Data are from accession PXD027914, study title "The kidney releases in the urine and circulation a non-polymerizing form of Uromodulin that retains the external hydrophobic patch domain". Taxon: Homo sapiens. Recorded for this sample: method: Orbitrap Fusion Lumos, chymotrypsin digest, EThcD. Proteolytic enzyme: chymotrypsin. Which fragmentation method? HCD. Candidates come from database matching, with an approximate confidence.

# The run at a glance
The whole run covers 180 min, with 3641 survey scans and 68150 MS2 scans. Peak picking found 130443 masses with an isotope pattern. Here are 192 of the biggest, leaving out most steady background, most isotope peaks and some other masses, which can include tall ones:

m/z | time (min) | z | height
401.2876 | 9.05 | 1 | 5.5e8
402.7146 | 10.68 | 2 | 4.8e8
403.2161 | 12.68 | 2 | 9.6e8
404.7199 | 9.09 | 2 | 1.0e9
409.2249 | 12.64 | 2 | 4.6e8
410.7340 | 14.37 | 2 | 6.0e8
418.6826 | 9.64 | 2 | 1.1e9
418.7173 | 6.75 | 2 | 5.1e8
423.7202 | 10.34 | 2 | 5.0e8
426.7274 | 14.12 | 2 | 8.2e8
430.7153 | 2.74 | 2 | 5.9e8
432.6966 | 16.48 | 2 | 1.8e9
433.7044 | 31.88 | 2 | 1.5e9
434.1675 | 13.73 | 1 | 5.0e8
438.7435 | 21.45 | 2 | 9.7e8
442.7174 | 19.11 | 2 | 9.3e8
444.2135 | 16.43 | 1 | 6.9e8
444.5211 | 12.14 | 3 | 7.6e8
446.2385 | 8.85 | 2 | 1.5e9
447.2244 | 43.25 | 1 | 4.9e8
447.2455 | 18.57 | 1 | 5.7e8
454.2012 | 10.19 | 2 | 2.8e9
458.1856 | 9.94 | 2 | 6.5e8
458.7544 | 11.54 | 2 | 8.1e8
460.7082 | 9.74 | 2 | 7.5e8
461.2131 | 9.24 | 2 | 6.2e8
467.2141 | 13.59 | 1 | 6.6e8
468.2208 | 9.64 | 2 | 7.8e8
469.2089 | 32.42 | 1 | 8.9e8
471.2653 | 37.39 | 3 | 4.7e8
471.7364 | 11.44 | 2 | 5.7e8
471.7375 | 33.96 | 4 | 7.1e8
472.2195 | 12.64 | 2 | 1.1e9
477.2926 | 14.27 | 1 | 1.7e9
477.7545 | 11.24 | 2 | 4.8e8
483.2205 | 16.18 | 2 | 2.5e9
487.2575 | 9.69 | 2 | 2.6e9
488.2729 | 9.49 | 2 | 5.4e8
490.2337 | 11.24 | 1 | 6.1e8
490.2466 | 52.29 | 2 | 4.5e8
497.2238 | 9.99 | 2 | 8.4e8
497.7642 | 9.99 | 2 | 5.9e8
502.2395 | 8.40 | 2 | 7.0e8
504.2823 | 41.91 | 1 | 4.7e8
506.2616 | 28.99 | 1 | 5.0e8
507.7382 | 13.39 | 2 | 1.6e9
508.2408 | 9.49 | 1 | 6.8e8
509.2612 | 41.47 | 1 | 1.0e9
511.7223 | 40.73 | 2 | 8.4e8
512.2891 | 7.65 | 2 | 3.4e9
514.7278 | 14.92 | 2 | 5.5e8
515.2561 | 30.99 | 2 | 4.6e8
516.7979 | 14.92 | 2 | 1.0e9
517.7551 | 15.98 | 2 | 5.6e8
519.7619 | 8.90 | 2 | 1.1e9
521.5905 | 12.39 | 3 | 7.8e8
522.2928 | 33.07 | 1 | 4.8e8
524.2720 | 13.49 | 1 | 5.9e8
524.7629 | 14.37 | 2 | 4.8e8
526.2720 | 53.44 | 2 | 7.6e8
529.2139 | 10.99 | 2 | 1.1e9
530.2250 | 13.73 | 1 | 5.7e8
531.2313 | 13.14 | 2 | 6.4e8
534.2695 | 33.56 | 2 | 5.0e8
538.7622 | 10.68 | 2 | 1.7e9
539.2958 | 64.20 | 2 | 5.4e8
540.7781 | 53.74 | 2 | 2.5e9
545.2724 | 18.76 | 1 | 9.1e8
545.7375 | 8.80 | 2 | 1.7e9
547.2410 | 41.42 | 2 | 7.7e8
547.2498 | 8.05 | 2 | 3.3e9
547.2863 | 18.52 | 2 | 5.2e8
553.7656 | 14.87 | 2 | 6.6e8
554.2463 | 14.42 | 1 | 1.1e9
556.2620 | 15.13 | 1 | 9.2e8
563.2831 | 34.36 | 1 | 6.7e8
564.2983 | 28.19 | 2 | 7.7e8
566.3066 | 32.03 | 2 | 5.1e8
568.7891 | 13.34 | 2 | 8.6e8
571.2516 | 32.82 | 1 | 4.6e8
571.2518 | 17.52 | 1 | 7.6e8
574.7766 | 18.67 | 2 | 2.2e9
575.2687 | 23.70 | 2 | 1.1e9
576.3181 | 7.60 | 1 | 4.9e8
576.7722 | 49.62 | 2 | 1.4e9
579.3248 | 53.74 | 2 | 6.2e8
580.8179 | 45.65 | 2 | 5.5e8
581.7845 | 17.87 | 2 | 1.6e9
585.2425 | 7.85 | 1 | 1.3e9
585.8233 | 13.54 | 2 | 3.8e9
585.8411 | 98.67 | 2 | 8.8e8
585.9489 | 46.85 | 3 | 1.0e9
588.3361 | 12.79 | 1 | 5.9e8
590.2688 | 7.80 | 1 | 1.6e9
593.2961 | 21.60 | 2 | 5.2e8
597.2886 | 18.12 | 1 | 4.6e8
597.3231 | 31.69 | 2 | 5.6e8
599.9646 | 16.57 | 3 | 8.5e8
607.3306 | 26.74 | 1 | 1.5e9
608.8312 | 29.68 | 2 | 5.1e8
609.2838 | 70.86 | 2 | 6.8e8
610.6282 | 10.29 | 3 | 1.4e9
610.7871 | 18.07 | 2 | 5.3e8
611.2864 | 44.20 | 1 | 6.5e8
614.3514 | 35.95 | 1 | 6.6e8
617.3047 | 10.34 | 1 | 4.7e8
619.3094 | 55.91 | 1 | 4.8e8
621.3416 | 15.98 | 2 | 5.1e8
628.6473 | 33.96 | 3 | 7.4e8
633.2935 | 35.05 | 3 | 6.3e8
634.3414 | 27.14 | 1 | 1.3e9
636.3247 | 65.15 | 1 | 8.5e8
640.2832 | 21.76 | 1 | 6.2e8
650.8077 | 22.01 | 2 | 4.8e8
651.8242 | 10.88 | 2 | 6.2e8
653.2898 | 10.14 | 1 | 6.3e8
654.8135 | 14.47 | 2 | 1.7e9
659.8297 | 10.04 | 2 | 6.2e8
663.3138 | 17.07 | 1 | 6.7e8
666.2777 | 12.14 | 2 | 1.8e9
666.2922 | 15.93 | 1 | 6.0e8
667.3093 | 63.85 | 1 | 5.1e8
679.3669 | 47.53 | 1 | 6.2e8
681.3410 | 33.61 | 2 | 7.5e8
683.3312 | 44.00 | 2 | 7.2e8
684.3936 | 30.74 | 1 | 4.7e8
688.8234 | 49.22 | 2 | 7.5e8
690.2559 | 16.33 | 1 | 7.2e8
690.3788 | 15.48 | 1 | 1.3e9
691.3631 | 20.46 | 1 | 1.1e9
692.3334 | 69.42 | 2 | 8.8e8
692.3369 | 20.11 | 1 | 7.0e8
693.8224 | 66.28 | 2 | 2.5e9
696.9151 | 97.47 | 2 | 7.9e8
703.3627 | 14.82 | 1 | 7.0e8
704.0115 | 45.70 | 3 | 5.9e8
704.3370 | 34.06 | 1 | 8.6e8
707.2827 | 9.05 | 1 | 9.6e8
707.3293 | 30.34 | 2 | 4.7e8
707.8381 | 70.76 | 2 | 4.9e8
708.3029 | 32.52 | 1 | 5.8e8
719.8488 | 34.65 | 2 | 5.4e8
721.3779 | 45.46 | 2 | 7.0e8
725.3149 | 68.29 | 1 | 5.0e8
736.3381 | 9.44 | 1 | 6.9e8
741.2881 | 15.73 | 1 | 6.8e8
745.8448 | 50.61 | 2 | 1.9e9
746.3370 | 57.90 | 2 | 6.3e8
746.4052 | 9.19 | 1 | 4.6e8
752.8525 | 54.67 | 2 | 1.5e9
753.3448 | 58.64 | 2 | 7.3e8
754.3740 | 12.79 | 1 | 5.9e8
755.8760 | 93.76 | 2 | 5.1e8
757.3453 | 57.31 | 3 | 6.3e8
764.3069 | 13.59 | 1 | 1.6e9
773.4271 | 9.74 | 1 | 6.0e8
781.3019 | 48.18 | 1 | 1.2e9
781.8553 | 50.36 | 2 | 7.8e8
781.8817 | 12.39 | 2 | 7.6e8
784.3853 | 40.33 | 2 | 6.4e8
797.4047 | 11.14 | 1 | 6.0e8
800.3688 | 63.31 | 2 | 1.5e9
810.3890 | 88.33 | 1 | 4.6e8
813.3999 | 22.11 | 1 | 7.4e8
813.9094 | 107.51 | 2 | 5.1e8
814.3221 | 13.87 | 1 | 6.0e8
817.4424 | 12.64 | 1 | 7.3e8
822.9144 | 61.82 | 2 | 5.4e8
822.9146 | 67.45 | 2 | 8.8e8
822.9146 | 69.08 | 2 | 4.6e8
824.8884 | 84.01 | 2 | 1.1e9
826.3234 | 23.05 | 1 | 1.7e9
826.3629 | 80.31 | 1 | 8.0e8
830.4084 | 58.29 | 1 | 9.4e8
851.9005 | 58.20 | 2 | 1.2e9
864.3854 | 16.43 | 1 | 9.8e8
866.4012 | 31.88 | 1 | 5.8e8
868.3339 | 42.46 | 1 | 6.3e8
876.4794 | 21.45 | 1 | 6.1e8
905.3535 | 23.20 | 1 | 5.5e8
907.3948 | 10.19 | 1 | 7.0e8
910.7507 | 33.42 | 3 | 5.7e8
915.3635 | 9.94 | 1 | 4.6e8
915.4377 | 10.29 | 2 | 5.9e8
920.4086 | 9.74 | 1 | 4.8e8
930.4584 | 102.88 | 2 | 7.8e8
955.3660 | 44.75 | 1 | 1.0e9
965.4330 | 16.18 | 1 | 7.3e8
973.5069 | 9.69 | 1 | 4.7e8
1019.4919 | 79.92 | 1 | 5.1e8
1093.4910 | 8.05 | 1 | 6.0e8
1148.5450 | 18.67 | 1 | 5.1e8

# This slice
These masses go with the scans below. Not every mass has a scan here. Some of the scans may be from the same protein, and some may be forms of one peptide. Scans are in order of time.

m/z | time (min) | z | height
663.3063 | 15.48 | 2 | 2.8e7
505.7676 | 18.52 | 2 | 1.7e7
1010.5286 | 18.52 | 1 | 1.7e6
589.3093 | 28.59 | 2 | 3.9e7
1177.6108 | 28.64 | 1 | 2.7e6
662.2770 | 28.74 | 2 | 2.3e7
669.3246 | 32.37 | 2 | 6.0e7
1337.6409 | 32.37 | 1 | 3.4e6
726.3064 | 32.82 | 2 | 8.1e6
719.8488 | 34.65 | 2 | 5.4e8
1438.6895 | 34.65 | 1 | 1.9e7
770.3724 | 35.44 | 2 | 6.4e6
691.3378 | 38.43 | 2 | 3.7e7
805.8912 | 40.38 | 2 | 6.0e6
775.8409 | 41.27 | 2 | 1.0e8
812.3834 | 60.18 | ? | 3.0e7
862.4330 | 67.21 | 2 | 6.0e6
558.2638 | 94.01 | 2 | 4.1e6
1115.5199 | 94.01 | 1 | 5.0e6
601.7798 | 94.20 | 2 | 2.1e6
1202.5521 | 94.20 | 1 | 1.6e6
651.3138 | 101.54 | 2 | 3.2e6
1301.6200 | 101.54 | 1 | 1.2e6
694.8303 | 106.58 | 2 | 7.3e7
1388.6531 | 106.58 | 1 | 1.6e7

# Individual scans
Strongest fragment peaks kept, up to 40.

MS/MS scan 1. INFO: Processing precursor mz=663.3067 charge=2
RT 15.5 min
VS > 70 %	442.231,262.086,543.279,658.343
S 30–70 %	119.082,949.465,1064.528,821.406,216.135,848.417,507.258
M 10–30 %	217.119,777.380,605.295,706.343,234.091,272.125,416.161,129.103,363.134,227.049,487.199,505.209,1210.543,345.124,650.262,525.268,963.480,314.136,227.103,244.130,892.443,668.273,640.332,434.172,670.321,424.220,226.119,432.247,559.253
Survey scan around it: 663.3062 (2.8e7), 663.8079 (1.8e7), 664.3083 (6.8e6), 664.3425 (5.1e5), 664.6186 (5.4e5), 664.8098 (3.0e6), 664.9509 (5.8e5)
Fragment matches:
y2: 217.119
y4: 432.247
y6: 658.343
y7: 821.406
y8: 892.443
y9: 963.480
y10: 1064.528
b2: 262.086
b3: 363.134
b4: 434.172
b5: 505.209
b6: 668.273
b11: 1210.543
y5-18: 543.279
y6-18: 640.332
b3-18: 345.124
b4-18: 416.161
b5-18: 487.199
b6-18: 650.262
a2: 234.091
internal-SK: 216.135
internal-TAA-18: 226.119
internal-PE: 227.103
internal-TAA: 244.130
internal-PES: 314.136
internal-PESK: 442.231
Sequences that fit:
#1 TC(+57.02)TAAYPESKTP	almost certain

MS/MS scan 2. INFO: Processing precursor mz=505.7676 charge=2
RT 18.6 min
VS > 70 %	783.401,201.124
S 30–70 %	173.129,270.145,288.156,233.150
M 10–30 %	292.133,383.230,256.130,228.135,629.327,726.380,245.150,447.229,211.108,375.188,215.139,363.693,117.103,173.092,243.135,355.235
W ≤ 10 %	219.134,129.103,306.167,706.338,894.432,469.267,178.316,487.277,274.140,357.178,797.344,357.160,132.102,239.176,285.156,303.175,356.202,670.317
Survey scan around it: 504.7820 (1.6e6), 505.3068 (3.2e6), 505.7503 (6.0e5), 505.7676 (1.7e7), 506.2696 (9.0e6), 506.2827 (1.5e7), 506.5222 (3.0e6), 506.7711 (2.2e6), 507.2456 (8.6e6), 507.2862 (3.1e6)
Fragment matches:
y1: 132.102
y5: 629.327
y6: 726.380
y6^2: 363.693
y7: 783.401
b2: 228.135
b3: 285.156
y8-17: 894.432
y8-18^2: 447.229
b2-17: 211.108
Sequences that fit:
#1 VQGPPERDL	almost certain

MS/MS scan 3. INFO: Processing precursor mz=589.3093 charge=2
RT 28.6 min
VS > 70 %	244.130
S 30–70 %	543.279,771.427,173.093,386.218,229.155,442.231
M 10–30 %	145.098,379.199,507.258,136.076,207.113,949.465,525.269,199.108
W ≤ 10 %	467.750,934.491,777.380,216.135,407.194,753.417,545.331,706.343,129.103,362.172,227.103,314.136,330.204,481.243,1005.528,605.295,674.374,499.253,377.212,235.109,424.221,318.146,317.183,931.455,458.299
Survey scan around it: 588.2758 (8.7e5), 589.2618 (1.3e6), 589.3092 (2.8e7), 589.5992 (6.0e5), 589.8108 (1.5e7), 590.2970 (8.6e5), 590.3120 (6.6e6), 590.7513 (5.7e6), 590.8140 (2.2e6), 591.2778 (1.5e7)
Fragment matches:
y2: 229.155
y3: 330.204
y4: 458.299
y5: 545.331
y6: 674.374
y7: 771.427
y7^2: 386.218
y8: 934.491
y8^2: 467.750
y9: 1005.528
b2: 173.093
b3: 244.130
b4: 407.194
b9: 949.465
y7-18: 753.417
y7-18^2: 377.212
b9-18: 931.455
a2: 145.098
a3: 216.135
a4: 379.199
internal-TP: 199.108
internal-AY-28: 207.113
internal-PE: 227.103
internal-AY: 235.109
internal-PES: 314.136
internal-SKT: 317.183
internal-PESK: 442.231
internal-PESKT: 543.279
immonium Y: 136.076
Sequences that fit:
#1 TAAYPESKTPL	almost certain

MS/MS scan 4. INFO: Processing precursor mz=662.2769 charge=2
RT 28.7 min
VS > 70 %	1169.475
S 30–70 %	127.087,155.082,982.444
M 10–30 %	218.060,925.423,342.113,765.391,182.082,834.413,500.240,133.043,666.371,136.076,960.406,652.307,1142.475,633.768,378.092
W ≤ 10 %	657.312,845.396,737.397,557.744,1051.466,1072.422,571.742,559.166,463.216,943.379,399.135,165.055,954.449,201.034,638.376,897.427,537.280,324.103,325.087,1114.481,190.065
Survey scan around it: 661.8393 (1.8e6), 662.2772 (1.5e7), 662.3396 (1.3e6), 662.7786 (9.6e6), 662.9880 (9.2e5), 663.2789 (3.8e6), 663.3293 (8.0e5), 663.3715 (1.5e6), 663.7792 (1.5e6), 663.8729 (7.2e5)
Fragment matches:
y1: 182.082
y2: 342.113
y3: 399.135
y4: 559.166
y7: 943.379
y8: 1072.422
y9: 1169.475
y10^2: 633.768
b2: 155.082
b5: 537.280
b6: 652.307
b7: 765.391
b8: 925.423
b8^2: 463.216
b9: 982.444
b10: 1142.475
b10^2: 571.742
y2-18: 324.103
a2: 127.087
a7: 737.397
a8: 897.427
a9: 954.449
a10: 1114.481
internal-C(+57.02)G-28: 190.065
internal-C(+57.02)G: 218.060
internal-C(+57.02)GC(+57.02): 378.092
immonium C(cam): 133.043
immonium Y: 136.076
Sequences that fit:
#1 GPPERDLC(+57.02)GC(+57.02)Y	almost certain

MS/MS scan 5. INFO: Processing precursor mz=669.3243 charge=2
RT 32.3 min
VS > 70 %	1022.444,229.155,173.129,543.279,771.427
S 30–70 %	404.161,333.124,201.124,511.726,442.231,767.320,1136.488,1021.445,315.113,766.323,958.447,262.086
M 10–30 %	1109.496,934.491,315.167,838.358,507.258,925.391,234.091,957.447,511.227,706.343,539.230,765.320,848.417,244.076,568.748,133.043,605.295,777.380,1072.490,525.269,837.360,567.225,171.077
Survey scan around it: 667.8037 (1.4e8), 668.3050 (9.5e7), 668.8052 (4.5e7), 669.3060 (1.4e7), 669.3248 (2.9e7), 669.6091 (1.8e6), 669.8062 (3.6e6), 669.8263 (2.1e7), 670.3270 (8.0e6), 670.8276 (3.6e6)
Compared with scan 3, this peptide measures about 160.03 Da heavier. Shared peaks include scan 3's y2, y7 and y8. Moved by the same mass: scan 3's b2 to 333.124 (b3 here), b3 to 404.161 (b4 here), b4 to 567.225 (b5 here), b9 to 1109.496 (b10 here).
Fragment matches:
y2: 229.155
y7: 771.427
y8: 934.491
b2: 262.086
b3: 333.124
b4: 404.161
b5: 567.225
b10: 1109.496
b2-18: 244.076
b3-18: 315.113
a1: 133.043
a2: 234.091
a5: 539.230
internal-PESK: 442.231
internal-PESKT: 543.279
Sequences that fit:
#1 C(+57.02)TAAYPESKTPL	highly likely

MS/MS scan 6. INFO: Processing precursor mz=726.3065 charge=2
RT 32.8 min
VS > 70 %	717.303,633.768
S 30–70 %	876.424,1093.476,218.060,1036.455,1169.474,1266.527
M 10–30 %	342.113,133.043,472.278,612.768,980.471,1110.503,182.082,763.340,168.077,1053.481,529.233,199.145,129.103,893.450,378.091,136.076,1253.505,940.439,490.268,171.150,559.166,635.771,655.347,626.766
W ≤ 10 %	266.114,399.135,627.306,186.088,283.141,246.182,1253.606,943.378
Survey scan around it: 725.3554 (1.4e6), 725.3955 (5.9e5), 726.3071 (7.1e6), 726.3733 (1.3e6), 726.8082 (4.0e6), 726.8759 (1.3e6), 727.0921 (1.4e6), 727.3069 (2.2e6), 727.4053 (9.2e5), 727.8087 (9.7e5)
Against scan 4, the neutral mass is about 128.06 Da heavier. Shared peaks include scan 4's y1, y2, y3, y4, y7, y9 and y10^2. Moved by the same mass, divided by the ion's charge: scan 4's b2 to 283.141 (b3 here), b7 to 893.450 (b8 here), b8 to 1053.481 (b9 here), b9 to 1110.503 (b10 here), b10^2 to 635.771 (b11^2 here).
Fragment matches:
y1: 182.082
y2: 342.113
y3: 399.135
y4: 559.166
y7: 943.378
y9: 1169.474
y10: 1266.527
y10^2: 633.768
b2: 186.088
b3: 283.141
b8: 893.450
b9: 1053.481
b10: 1110.503
b11^2: 635.771
b2-18: 168.077
b3-17: 266.114
b7-17: 763.340
b8-17: 876.424
b9-17: 1036.455
b10-17: 1093.476
b11-17: 1253.505
b11-18^2: 626.766
precursor-18^2: 717.303
internal-C(+57.02)G: 218.060
internal-C(+57.02)GC(+57.02): 378.091
immonium C(cam): 133.043
immonium Y: 136.076
Sequences that fit:
#1 QGPPERDLC(+57.02)GC(+57.02)Y	almost certain

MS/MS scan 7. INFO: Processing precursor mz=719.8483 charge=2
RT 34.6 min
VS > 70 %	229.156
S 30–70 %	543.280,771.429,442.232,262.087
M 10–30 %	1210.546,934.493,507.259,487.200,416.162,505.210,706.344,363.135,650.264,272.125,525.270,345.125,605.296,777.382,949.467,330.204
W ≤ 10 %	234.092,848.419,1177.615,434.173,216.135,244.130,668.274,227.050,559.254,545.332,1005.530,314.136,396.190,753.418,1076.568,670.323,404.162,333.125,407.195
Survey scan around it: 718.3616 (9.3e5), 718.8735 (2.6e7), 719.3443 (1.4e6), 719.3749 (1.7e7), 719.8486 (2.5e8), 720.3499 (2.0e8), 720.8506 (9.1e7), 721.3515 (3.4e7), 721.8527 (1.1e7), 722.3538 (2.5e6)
Compared with scan 5, this peptide measures about 101.05 Da heavier. Shared peaks include scan 5's y2, y7 and y8. Moved by the same mass: that scan's b2 to 363.135 (b3 here), b3 to 434.173 (b4 here), b4 to 505.210 (b5 here), b5 to 668.274 (b6 here), b10 to 1210.546 (b11 here).
Fragment matches:
y2: 229.156
y3: 330.204
y5: 545.332
y7: 771.429
y8: 934.493
y9: 1005.530
y10: 1076.568
y11: 1177.615
b2: 262.087
b3: 363.135
b4: 434.173
b5: 505.210
b6: 668.274
b11: 1210.546
y7-18: 753.418
b3-18: 345.125
b4-18: 416.162
b5-18: 487.200
b6-18: 650.264
a2: 234.092
internal-SK: 216.135
internal-TAA: 244.130
internal-PES: 314.136
internal-C(+57.02)TA: 333.125
internal-C(+57.02)TAA: 404.162
internal-TAAY: 407.195
internal-PESK: 442.232
internal-PESKT: 543.280
Sequences that fit:
#1 TC(+57.02)TAAYPESKTPL	almost certain

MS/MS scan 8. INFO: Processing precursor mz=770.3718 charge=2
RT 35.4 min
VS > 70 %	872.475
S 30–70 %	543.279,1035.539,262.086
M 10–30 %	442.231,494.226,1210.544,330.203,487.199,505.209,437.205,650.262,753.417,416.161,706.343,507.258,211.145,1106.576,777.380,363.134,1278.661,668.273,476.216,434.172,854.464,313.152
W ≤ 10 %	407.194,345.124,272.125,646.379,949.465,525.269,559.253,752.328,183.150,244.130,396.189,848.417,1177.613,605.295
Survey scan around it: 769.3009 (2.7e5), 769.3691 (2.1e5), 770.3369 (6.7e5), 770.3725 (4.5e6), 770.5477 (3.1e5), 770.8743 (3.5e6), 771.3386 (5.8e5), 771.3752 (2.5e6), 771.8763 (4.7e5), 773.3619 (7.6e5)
Compared with scan 7, this peptide measures about 101.05 Da heavier. The peaks in common include that scan's b2, b3, b4, b5, b6 and b11. Moved by the same mass: that scan's y2 to 330.203 (y3 here), y5 to 646.379 (y6 here), y7 to 872.475 (y8 here), y8 to 1035.539 (y9 here), y9 to 1106.576 (y10 here).
Fragment matches:
y3: 330.203
y6: 646.379
y8: 872.475
y9: 1035.539
y10: 1106.576
y11: 1177.613
y12: 1278.661
b2: 262.086
b3: 363.134
b4: 434.172
b5: 505.209
b6: 668.273
b11: 1210.544
y8-18: 854.464
b3-18: 345.124
b4-18: 416.161
b5-18: 487.199
b6-18: 650.262
internal-PL-28: 183.150
internal-PL: 211.145
internal-TAA: 244.130
internal-TAAY: 407.194
internal-PESK: 442.231
internal-PESKT: 543.279
Sequences that fit:
#1 TC(+57.02)TAAYPESKTPLT	almost certain

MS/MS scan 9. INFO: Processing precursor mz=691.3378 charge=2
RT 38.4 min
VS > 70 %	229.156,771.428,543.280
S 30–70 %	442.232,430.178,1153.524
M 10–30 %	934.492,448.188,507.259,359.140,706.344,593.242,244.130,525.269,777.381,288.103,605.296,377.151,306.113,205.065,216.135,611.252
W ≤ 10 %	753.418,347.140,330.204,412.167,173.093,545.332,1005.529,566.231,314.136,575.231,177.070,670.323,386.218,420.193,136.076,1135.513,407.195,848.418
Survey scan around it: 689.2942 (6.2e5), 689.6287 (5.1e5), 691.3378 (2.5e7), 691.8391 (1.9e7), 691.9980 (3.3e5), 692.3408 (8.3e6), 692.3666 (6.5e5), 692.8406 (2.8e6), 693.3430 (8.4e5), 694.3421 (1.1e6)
Compared with scan 7, this peptide measures about 57.02 Da lighter. Recurring here: that scan's y2, y3, y5, y7, y8 and y9. Moved by the same mass: scan 7's b2 to 205.065, b3 to 306.113, b4 to 377.151, b5 to 448.188, b6 to 611.252.
Fragment matches:
y2: 229.156
y3: 330.204
y5: 545.332
y7: 771.428
y7^2: 386.218
y8: 934.492
y9: 1005.529
b2: 205.065
b3: 306.113
b4: 377.151
b5: 448.188
b6: 611.252
b11: 1153.524
y7-18: 753.418
b3-18: 288.103
b4-18: 359.140
b5-18: 430.178
b6-18: 593.242
b11-18: 1135.513
a2: 177.070
a5: 420.193
internal-TA: 173.093
internal-SK: 216.135
internal-TAA: 244.130
internal-PES: 314.136
internal-CTAA: 347.140
internal-TAAY: 407.195
internal-PESK: 442.232
internal-PESKT: 543.280
immonium Y: 136.076
Sequences that fit:
#1 TCTAAYPESKTPL	almost certain

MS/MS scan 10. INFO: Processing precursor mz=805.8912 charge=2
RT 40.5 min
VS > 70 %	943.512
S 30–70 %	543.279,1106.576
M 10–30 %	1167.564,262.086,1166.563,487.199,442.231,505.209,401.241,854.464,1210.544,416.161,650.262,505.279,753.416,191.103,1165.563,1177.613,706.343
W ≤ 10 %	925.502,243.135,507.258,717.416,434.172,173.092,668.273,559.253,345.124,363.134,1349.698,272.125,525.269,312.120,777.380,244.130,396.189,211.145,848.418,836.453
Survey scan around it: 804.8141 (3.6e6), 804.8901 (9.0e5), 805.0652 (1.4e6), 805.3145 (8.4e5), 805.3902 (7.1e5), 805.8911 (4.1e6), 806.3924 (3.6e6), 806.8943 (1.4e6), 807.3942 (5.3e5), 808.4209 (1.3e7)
Relative to scan 8, this peptide measures about 71.04 Da heavier. Shared peaks include that scan's b2, b3, b4, b5, b6 and b11. Moved by the same mass: that scan's y3 to 401.241 (y4 here), y6 to 717.416 (y7 here), y8 to 943.512 (y9 here), y9 to 1106.576 (y10 here), y10 to 1177.613 (y11 here).
Fragment matches:
y2: 191.103
y4: 401.241
y7: 717.416
y9: 943.512
y10: 1106.576
y11: 1177.613
y13: 1349.698
b2: 262.086
b3: 363.134
b4: 434.172
b5: 505.209
b6: 668.273
b11: 1210.544
y2-18: 173.092
y9-18: 925.502
b3-18: 345.124
b4-18: 416.161
b5-18: 487.199
b6-18: 650.262
internal-PL: 211.145
internal-TAA: 244.130
internal-PESK: 442.231
internal-PESKT: 543.279
Sequences that fit:
#1 TC(+57.02)TAAYPESKTPLTA	almost certain

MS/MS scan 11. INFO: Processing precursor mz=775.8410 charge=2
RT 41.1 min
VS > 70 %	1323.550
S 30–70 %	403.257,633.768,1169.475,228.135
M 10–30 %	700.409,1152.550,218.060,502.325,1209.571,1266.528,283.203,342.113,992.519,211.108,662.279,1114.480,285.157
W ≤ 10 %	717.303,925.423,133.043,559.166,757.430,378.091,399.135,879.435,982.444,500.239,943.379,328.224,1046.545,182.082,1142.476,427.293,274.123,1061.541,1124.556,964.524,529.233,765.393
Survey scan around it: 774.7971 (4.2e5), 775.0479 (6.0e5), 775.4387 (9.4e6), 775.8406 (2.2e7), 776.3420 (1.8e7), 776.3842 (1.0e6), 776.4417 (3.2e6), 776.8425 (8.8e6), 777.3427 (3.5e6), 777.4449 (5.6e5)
Compared with scan 6, this peptide measures about 99.07 Da heavier. Recurring here: that scan's y1, y2, y3, y4, y7, y9, y10 and y10^2. Moved by the same mass: that scan's b2 to 285.157 (b3 here), b8 to 992.519 (b9 here), b9 to 1152.550 (b10 here), b10 to 1209.571 (b11 here).
Fragment matches:
y1: 182.082
y2: 342.113
y3: 399.135
y4: 559.166
y7: 943.379
y9: 1169.475
y10: 1266.528
y10^2: 633.768
y11: 1323.550
y11^2: 662.279
b2: 228.135
b3: 285.157
b8: 879.435
b9: 992.519
b10: 1152.550
b11: 1209.571
y12-18^2: 717.303
b2-17: 211.108
a9: 964.524
a10: 1124.556
internal-C(+57.02)G: 218.060
internal-LC(+57.02): 274.123
internal-C(+57.02)GC(+57.02): 378.091
immonium C(cam): 133.043
Sequences that fit:
#1 VQGPPERDLC(+57.02)GC(+57.02)Y	almost certain

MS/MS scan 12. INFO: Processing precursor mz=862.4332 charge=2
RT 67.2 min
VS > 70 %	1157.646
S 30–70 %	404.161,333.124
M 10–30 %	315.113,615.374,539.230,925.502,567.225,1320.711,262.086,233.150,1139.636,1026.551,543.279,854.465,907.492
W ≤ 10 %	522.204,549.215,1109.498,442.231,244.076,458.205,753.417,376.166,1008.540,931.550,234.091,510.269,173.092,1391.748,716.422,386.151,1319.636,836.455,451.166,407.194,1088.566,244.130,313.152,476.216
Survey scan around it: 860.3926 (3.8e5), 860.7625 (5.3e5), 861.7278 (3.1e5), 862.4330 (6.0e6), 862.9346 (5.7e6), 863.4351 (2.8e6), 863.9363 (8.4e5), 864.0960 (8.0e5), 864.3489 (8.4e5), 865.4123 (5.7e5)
Compared with scan 5, this peptide measures about 386.22 Da heavier. Recurring here: scan 5's b2, b3, b4, b5 and b10. Moved by the same mass: that scan's y2 to 615.374 (y6 here), y7 to 1157.646 (y11 here), y8 to 1320.711 (y12 here).
Fragment matches:
y2: 233.150
y6: 615.374
y7: 716.422
y9: 931.550
y11: 1157.646
y12: 1320.711
y13: 1391.748
b2: 262.086
b3: 333.124
b4: 404.161
b5: 567.225
b10: 1109.498
b12: 1319.636
y11-18: 1139.636
b2-18: 244.076
b3-18: 315.113
b4-18: 386.151
b5-18: 549.215
a2: 234.091
a4: 376.166
a5: 539.230
internal-TA: 173.092
internal-TAA: 244.130
internal-TAAY: 407.194
internal-PESK: 442.231
internal-PESKT: 543.279
Sequences that fit:
#1 C(+57.02)TAAYPESKTPLTATL	almost certain

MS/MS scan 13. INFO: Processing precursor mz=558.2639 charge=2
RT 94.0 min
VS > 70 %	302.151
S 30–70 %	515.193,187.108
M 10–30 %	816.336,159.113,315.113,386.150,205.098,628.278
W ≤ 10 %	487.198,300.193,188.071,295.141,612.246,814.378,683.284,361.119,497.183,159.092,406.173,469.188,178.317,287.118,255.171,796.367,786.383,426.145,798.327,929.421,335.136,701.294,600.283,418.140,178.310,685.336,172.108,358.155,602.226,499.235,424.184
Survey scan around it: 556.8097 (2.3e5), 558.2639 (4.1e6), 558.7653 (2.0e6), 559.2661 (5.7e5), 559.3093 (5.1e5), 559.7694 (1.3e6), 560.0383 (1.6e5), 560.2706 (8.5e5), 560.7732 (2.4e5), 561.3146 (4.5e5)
Fragment matches:
y1: 205.098
y2: 302.151
y7: 816.336
y8: 929.421
b2: 187.108
b3: 300.193
b7: 685.336
b8: 814.378
y7-18: 798.327
b8-18: 796.367
a2: 159.113
a8: 786.383
internal-PGC(+57.02): 315.113
internal-C(+57.02)AE: 361.119
internal-PGC(+57.02)A: 386.150
internal-GC(+57.02)AE: 418.140
internal-PGC(+57.02)AE: 515.193
internal-PGC(+57.02)AEP: 612.246
immonium W: 159.092
Sequences that fit:
#1 SVLPGC(+57.02)AEPW	almost certain

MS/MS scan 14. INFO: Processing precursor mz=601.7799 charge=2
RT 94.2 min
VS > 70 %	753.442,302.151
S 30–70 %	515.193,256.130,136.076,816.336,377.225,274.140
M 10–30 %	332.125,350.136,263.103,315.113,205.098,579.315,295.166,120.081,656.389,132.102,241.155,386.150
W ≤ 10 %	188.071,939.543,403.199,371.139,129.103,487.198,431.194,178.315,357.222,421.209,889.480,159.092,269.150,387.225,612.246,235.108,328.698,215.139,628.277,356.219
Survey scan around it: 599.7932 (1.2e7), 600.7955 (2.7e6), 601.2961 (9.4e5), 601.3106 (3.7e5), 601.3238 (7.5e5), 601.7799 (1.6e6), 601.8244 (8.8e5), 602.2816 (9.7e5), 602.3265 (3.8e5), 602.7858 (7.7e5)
Compared with scan 13, the neutral mass is about 87.03 Da heavier. The peaks in common include that scan's y1, y2 and y7. Shifted by that mass: scan 13's b2 to 274.140 (b3 here), b3 to 387.225 (b4 here).
Fragment matches:
y1: 205.098
y2: 302.151
y3: 431.194
y7: 816.336
b3: 274.140
b4: 387.225
b3-18: 256.130
internal-PGC(+57.02): 315.113
internal-PGC(+57.02)A: 386.150
internal-PGC(+57.02)AE: 515.193
internal-PGC(+57.02)AEP: 612.246
immonium W: 159.092
Sequences that fit:
#1 SSVLPGC(+57.02)AEPW	almost certain

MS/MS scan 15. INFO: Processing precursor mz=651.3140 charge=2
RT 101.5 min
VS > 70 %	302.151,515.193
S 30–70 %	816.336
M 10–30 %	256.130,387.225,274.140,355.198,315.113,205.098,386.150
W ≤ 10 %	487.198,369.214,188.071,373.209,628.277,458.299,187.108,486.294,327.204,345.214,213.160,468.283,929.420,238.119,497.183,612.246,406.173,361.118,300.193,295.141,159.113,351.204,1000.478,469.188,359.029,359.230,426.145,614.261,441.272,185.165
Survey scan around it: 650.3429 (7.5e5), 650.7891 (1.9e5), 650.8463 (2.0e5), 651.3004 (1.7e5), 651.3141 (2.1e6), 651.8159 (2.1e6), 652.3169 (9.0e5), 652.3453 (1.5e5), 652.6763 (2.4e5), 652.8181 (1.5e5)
Relative to scan 14, this peptide measures about 99.07 Da heavier. Shared peaks include scan 14's y1, y2 and y7. Moved by the same mass: that scan's b3 to 373.209 (b4 here), b4 to 486.294 (b5 here).
Fragment matches:
y1: 205.098
y2: 302.151
y7: 816.336
y8: 929.420
b2: 187.108
b3: 274.140
b4: 373.209
b5: 486.294
b10: 1000.478
b3-18: 256.130
b4-18: 355.198
b5-18: 468.283
a2: 159.113
a4: 345.214
a5: 458.299
internal-VL-28: 185.165
internal-VL: 213.160
internal-SVL: 300.193
internal-PGC(+57.02): 315.113
internal-C(+57.02)AE: 361.118
internal-PGC(+57.02)A: 386.150
internal-SSVL: 387.225
internal-PGC(+57.02)AE: 515.193
internal-PGC(+57.02)AEP: 612.246
Sequences that fit:
#1 VSSVLPGC(+57.02)AEPW	almost certain

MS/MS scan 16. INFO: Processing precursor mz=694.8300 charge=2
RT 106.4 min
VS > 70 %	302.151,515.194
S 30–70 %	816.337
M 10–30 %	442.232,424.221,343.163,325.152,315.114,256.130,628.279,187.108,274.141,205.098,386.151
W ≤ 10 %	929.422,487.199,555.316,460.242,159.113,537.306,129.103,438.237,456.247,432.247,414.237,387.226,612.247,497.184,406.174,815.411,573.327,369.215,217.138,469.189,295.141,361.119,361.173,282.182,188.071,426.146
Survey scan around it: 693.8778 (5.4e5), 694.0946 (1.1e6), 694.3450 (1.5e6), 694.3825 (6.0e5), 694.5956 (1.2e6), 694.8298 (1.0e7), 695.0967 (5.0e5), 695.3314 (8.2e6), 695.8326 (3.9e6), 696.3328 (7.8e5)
Relative to scan 15, this peptide measures about 87.03 Da heavier. Shared peaks include that scan's y1, y2, y7 and y8. Moved by the same mass: that scan's b2 to 274.141 (b3 here), b3 to 361.173 (b4 here), b4 to 460.242 (b5 here), b5 to 573.327 (b6 here).
Fragment matches:
y1: 205.098
y2: 302.151
y7: 816.337
y8: 929.422
b2: 187.108
b3: 274.141
b4: 361.173
b5: 460.242
b6: 573.327
b3-18: 256.130
b4-18: 343.163
b5-18: 442.232
b6-18: 555.316
a2: 159.113
a5: 432.247
internal-PGC(+57.02): 315.114
internal-C(+57.02)AE: 361.119
internal-PGC(+57.02)A: 386.151
internal-SSVL: 387.226
internal-PGC(+57.02)AE: 515.194
internal-PGC(+57.02)AEP: 612.247
Sequences that fit:
#1 SVSSVLPGC(+57.02)AEPW	almost certain

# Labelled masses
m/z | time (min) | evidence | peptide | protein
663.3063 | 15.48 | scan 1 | TC(+57.02)TAAYPESKTP | IGHA1
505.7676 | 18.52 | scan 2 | VQGPPERDL | IGHA1 (or a close relative)
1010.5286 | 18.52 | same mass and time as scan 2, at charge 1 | VQGPPERDL | IGHA1 (or a close relative)
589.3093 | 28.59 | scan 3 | TAAYPESKTPL | IGHA1
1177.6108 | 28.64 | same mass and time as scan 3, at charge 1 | TAAYPESKTPL | IGHA1
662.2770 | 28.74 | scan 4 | GPPERDLC(+57.02)GC(+57.02)Y | IGHA1 (or a close relative)
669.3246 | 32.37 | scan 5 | C(+57.02)TAAYPESKTPL | IGHA1
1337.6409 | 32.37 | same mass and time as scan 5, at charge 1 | C(+57.02)TAAYPESKTPL | IGHA1
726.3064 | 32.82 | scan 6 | QGPPERDLC(+57.02)GC(+57.02)Y | IGHA1 (or a close relative)
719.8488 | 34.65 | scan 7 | TC(+57.02)TAAYPESKTPL | IGHA1
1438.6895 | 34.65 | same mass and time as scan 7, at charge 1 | TC(+57.02)TAAYPESKTPL | IGHA1
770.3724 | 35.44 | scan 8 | TC(+57.02)TAAYPESKTPLT | IGHA1
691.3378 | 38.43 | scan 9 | TCTAAYPESKTPL | IGHA1
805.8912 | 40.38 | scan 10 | TC(+57.02)TAAYPESKTPLTA | IGHA1
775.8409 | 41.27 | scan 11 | VQGPPERDLC(+57.02)GC(+57.02)Y | IGHA1 (or a close relative)
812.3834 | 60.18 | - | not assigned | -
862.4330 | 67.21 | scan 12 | C(+57.02)TAAYPESKTPLTATL | IGHA1
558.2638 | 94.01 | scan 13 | SVLPGC(+57.02)AEPW | IGHA1
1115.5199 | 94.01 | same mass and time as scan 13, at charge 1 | SVLPGC(+57.02)AEPW | IGHA1
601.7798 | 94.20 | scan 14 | SSVLPGC(+57.02)AEPW | IGHA1
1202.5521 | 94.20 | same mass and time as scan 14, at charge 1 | SSVLPGC(+57.02)AEPW | IGHA1
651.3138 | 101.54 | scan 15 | VSSVLPGC(+57.02)AEPW | IGHA1
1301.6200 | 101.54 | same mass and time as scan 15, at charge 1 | VSSVLPGC(+57.02)AEPW | IGHA1
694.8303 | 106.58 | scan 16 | SVSSVLPGC(+57.02)AEPW | IGHA1
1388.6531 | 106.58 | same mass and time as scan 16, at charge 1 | SVSSVLPGC(+57.02)AEPW | IGHA1

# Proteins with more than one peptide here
- Scans 1, 2, 3, 4, 5, 6, 7, 8, 9, 10, 11, 12, 13, 14, 15 and 16: 15 peptides of Immunoglobulin heavy constant alpha 1 (IGHA1, P01876). These scans cover residues 171-196 and 203-219 of its 398 residues. 4 of the peptides could also come from a close relative.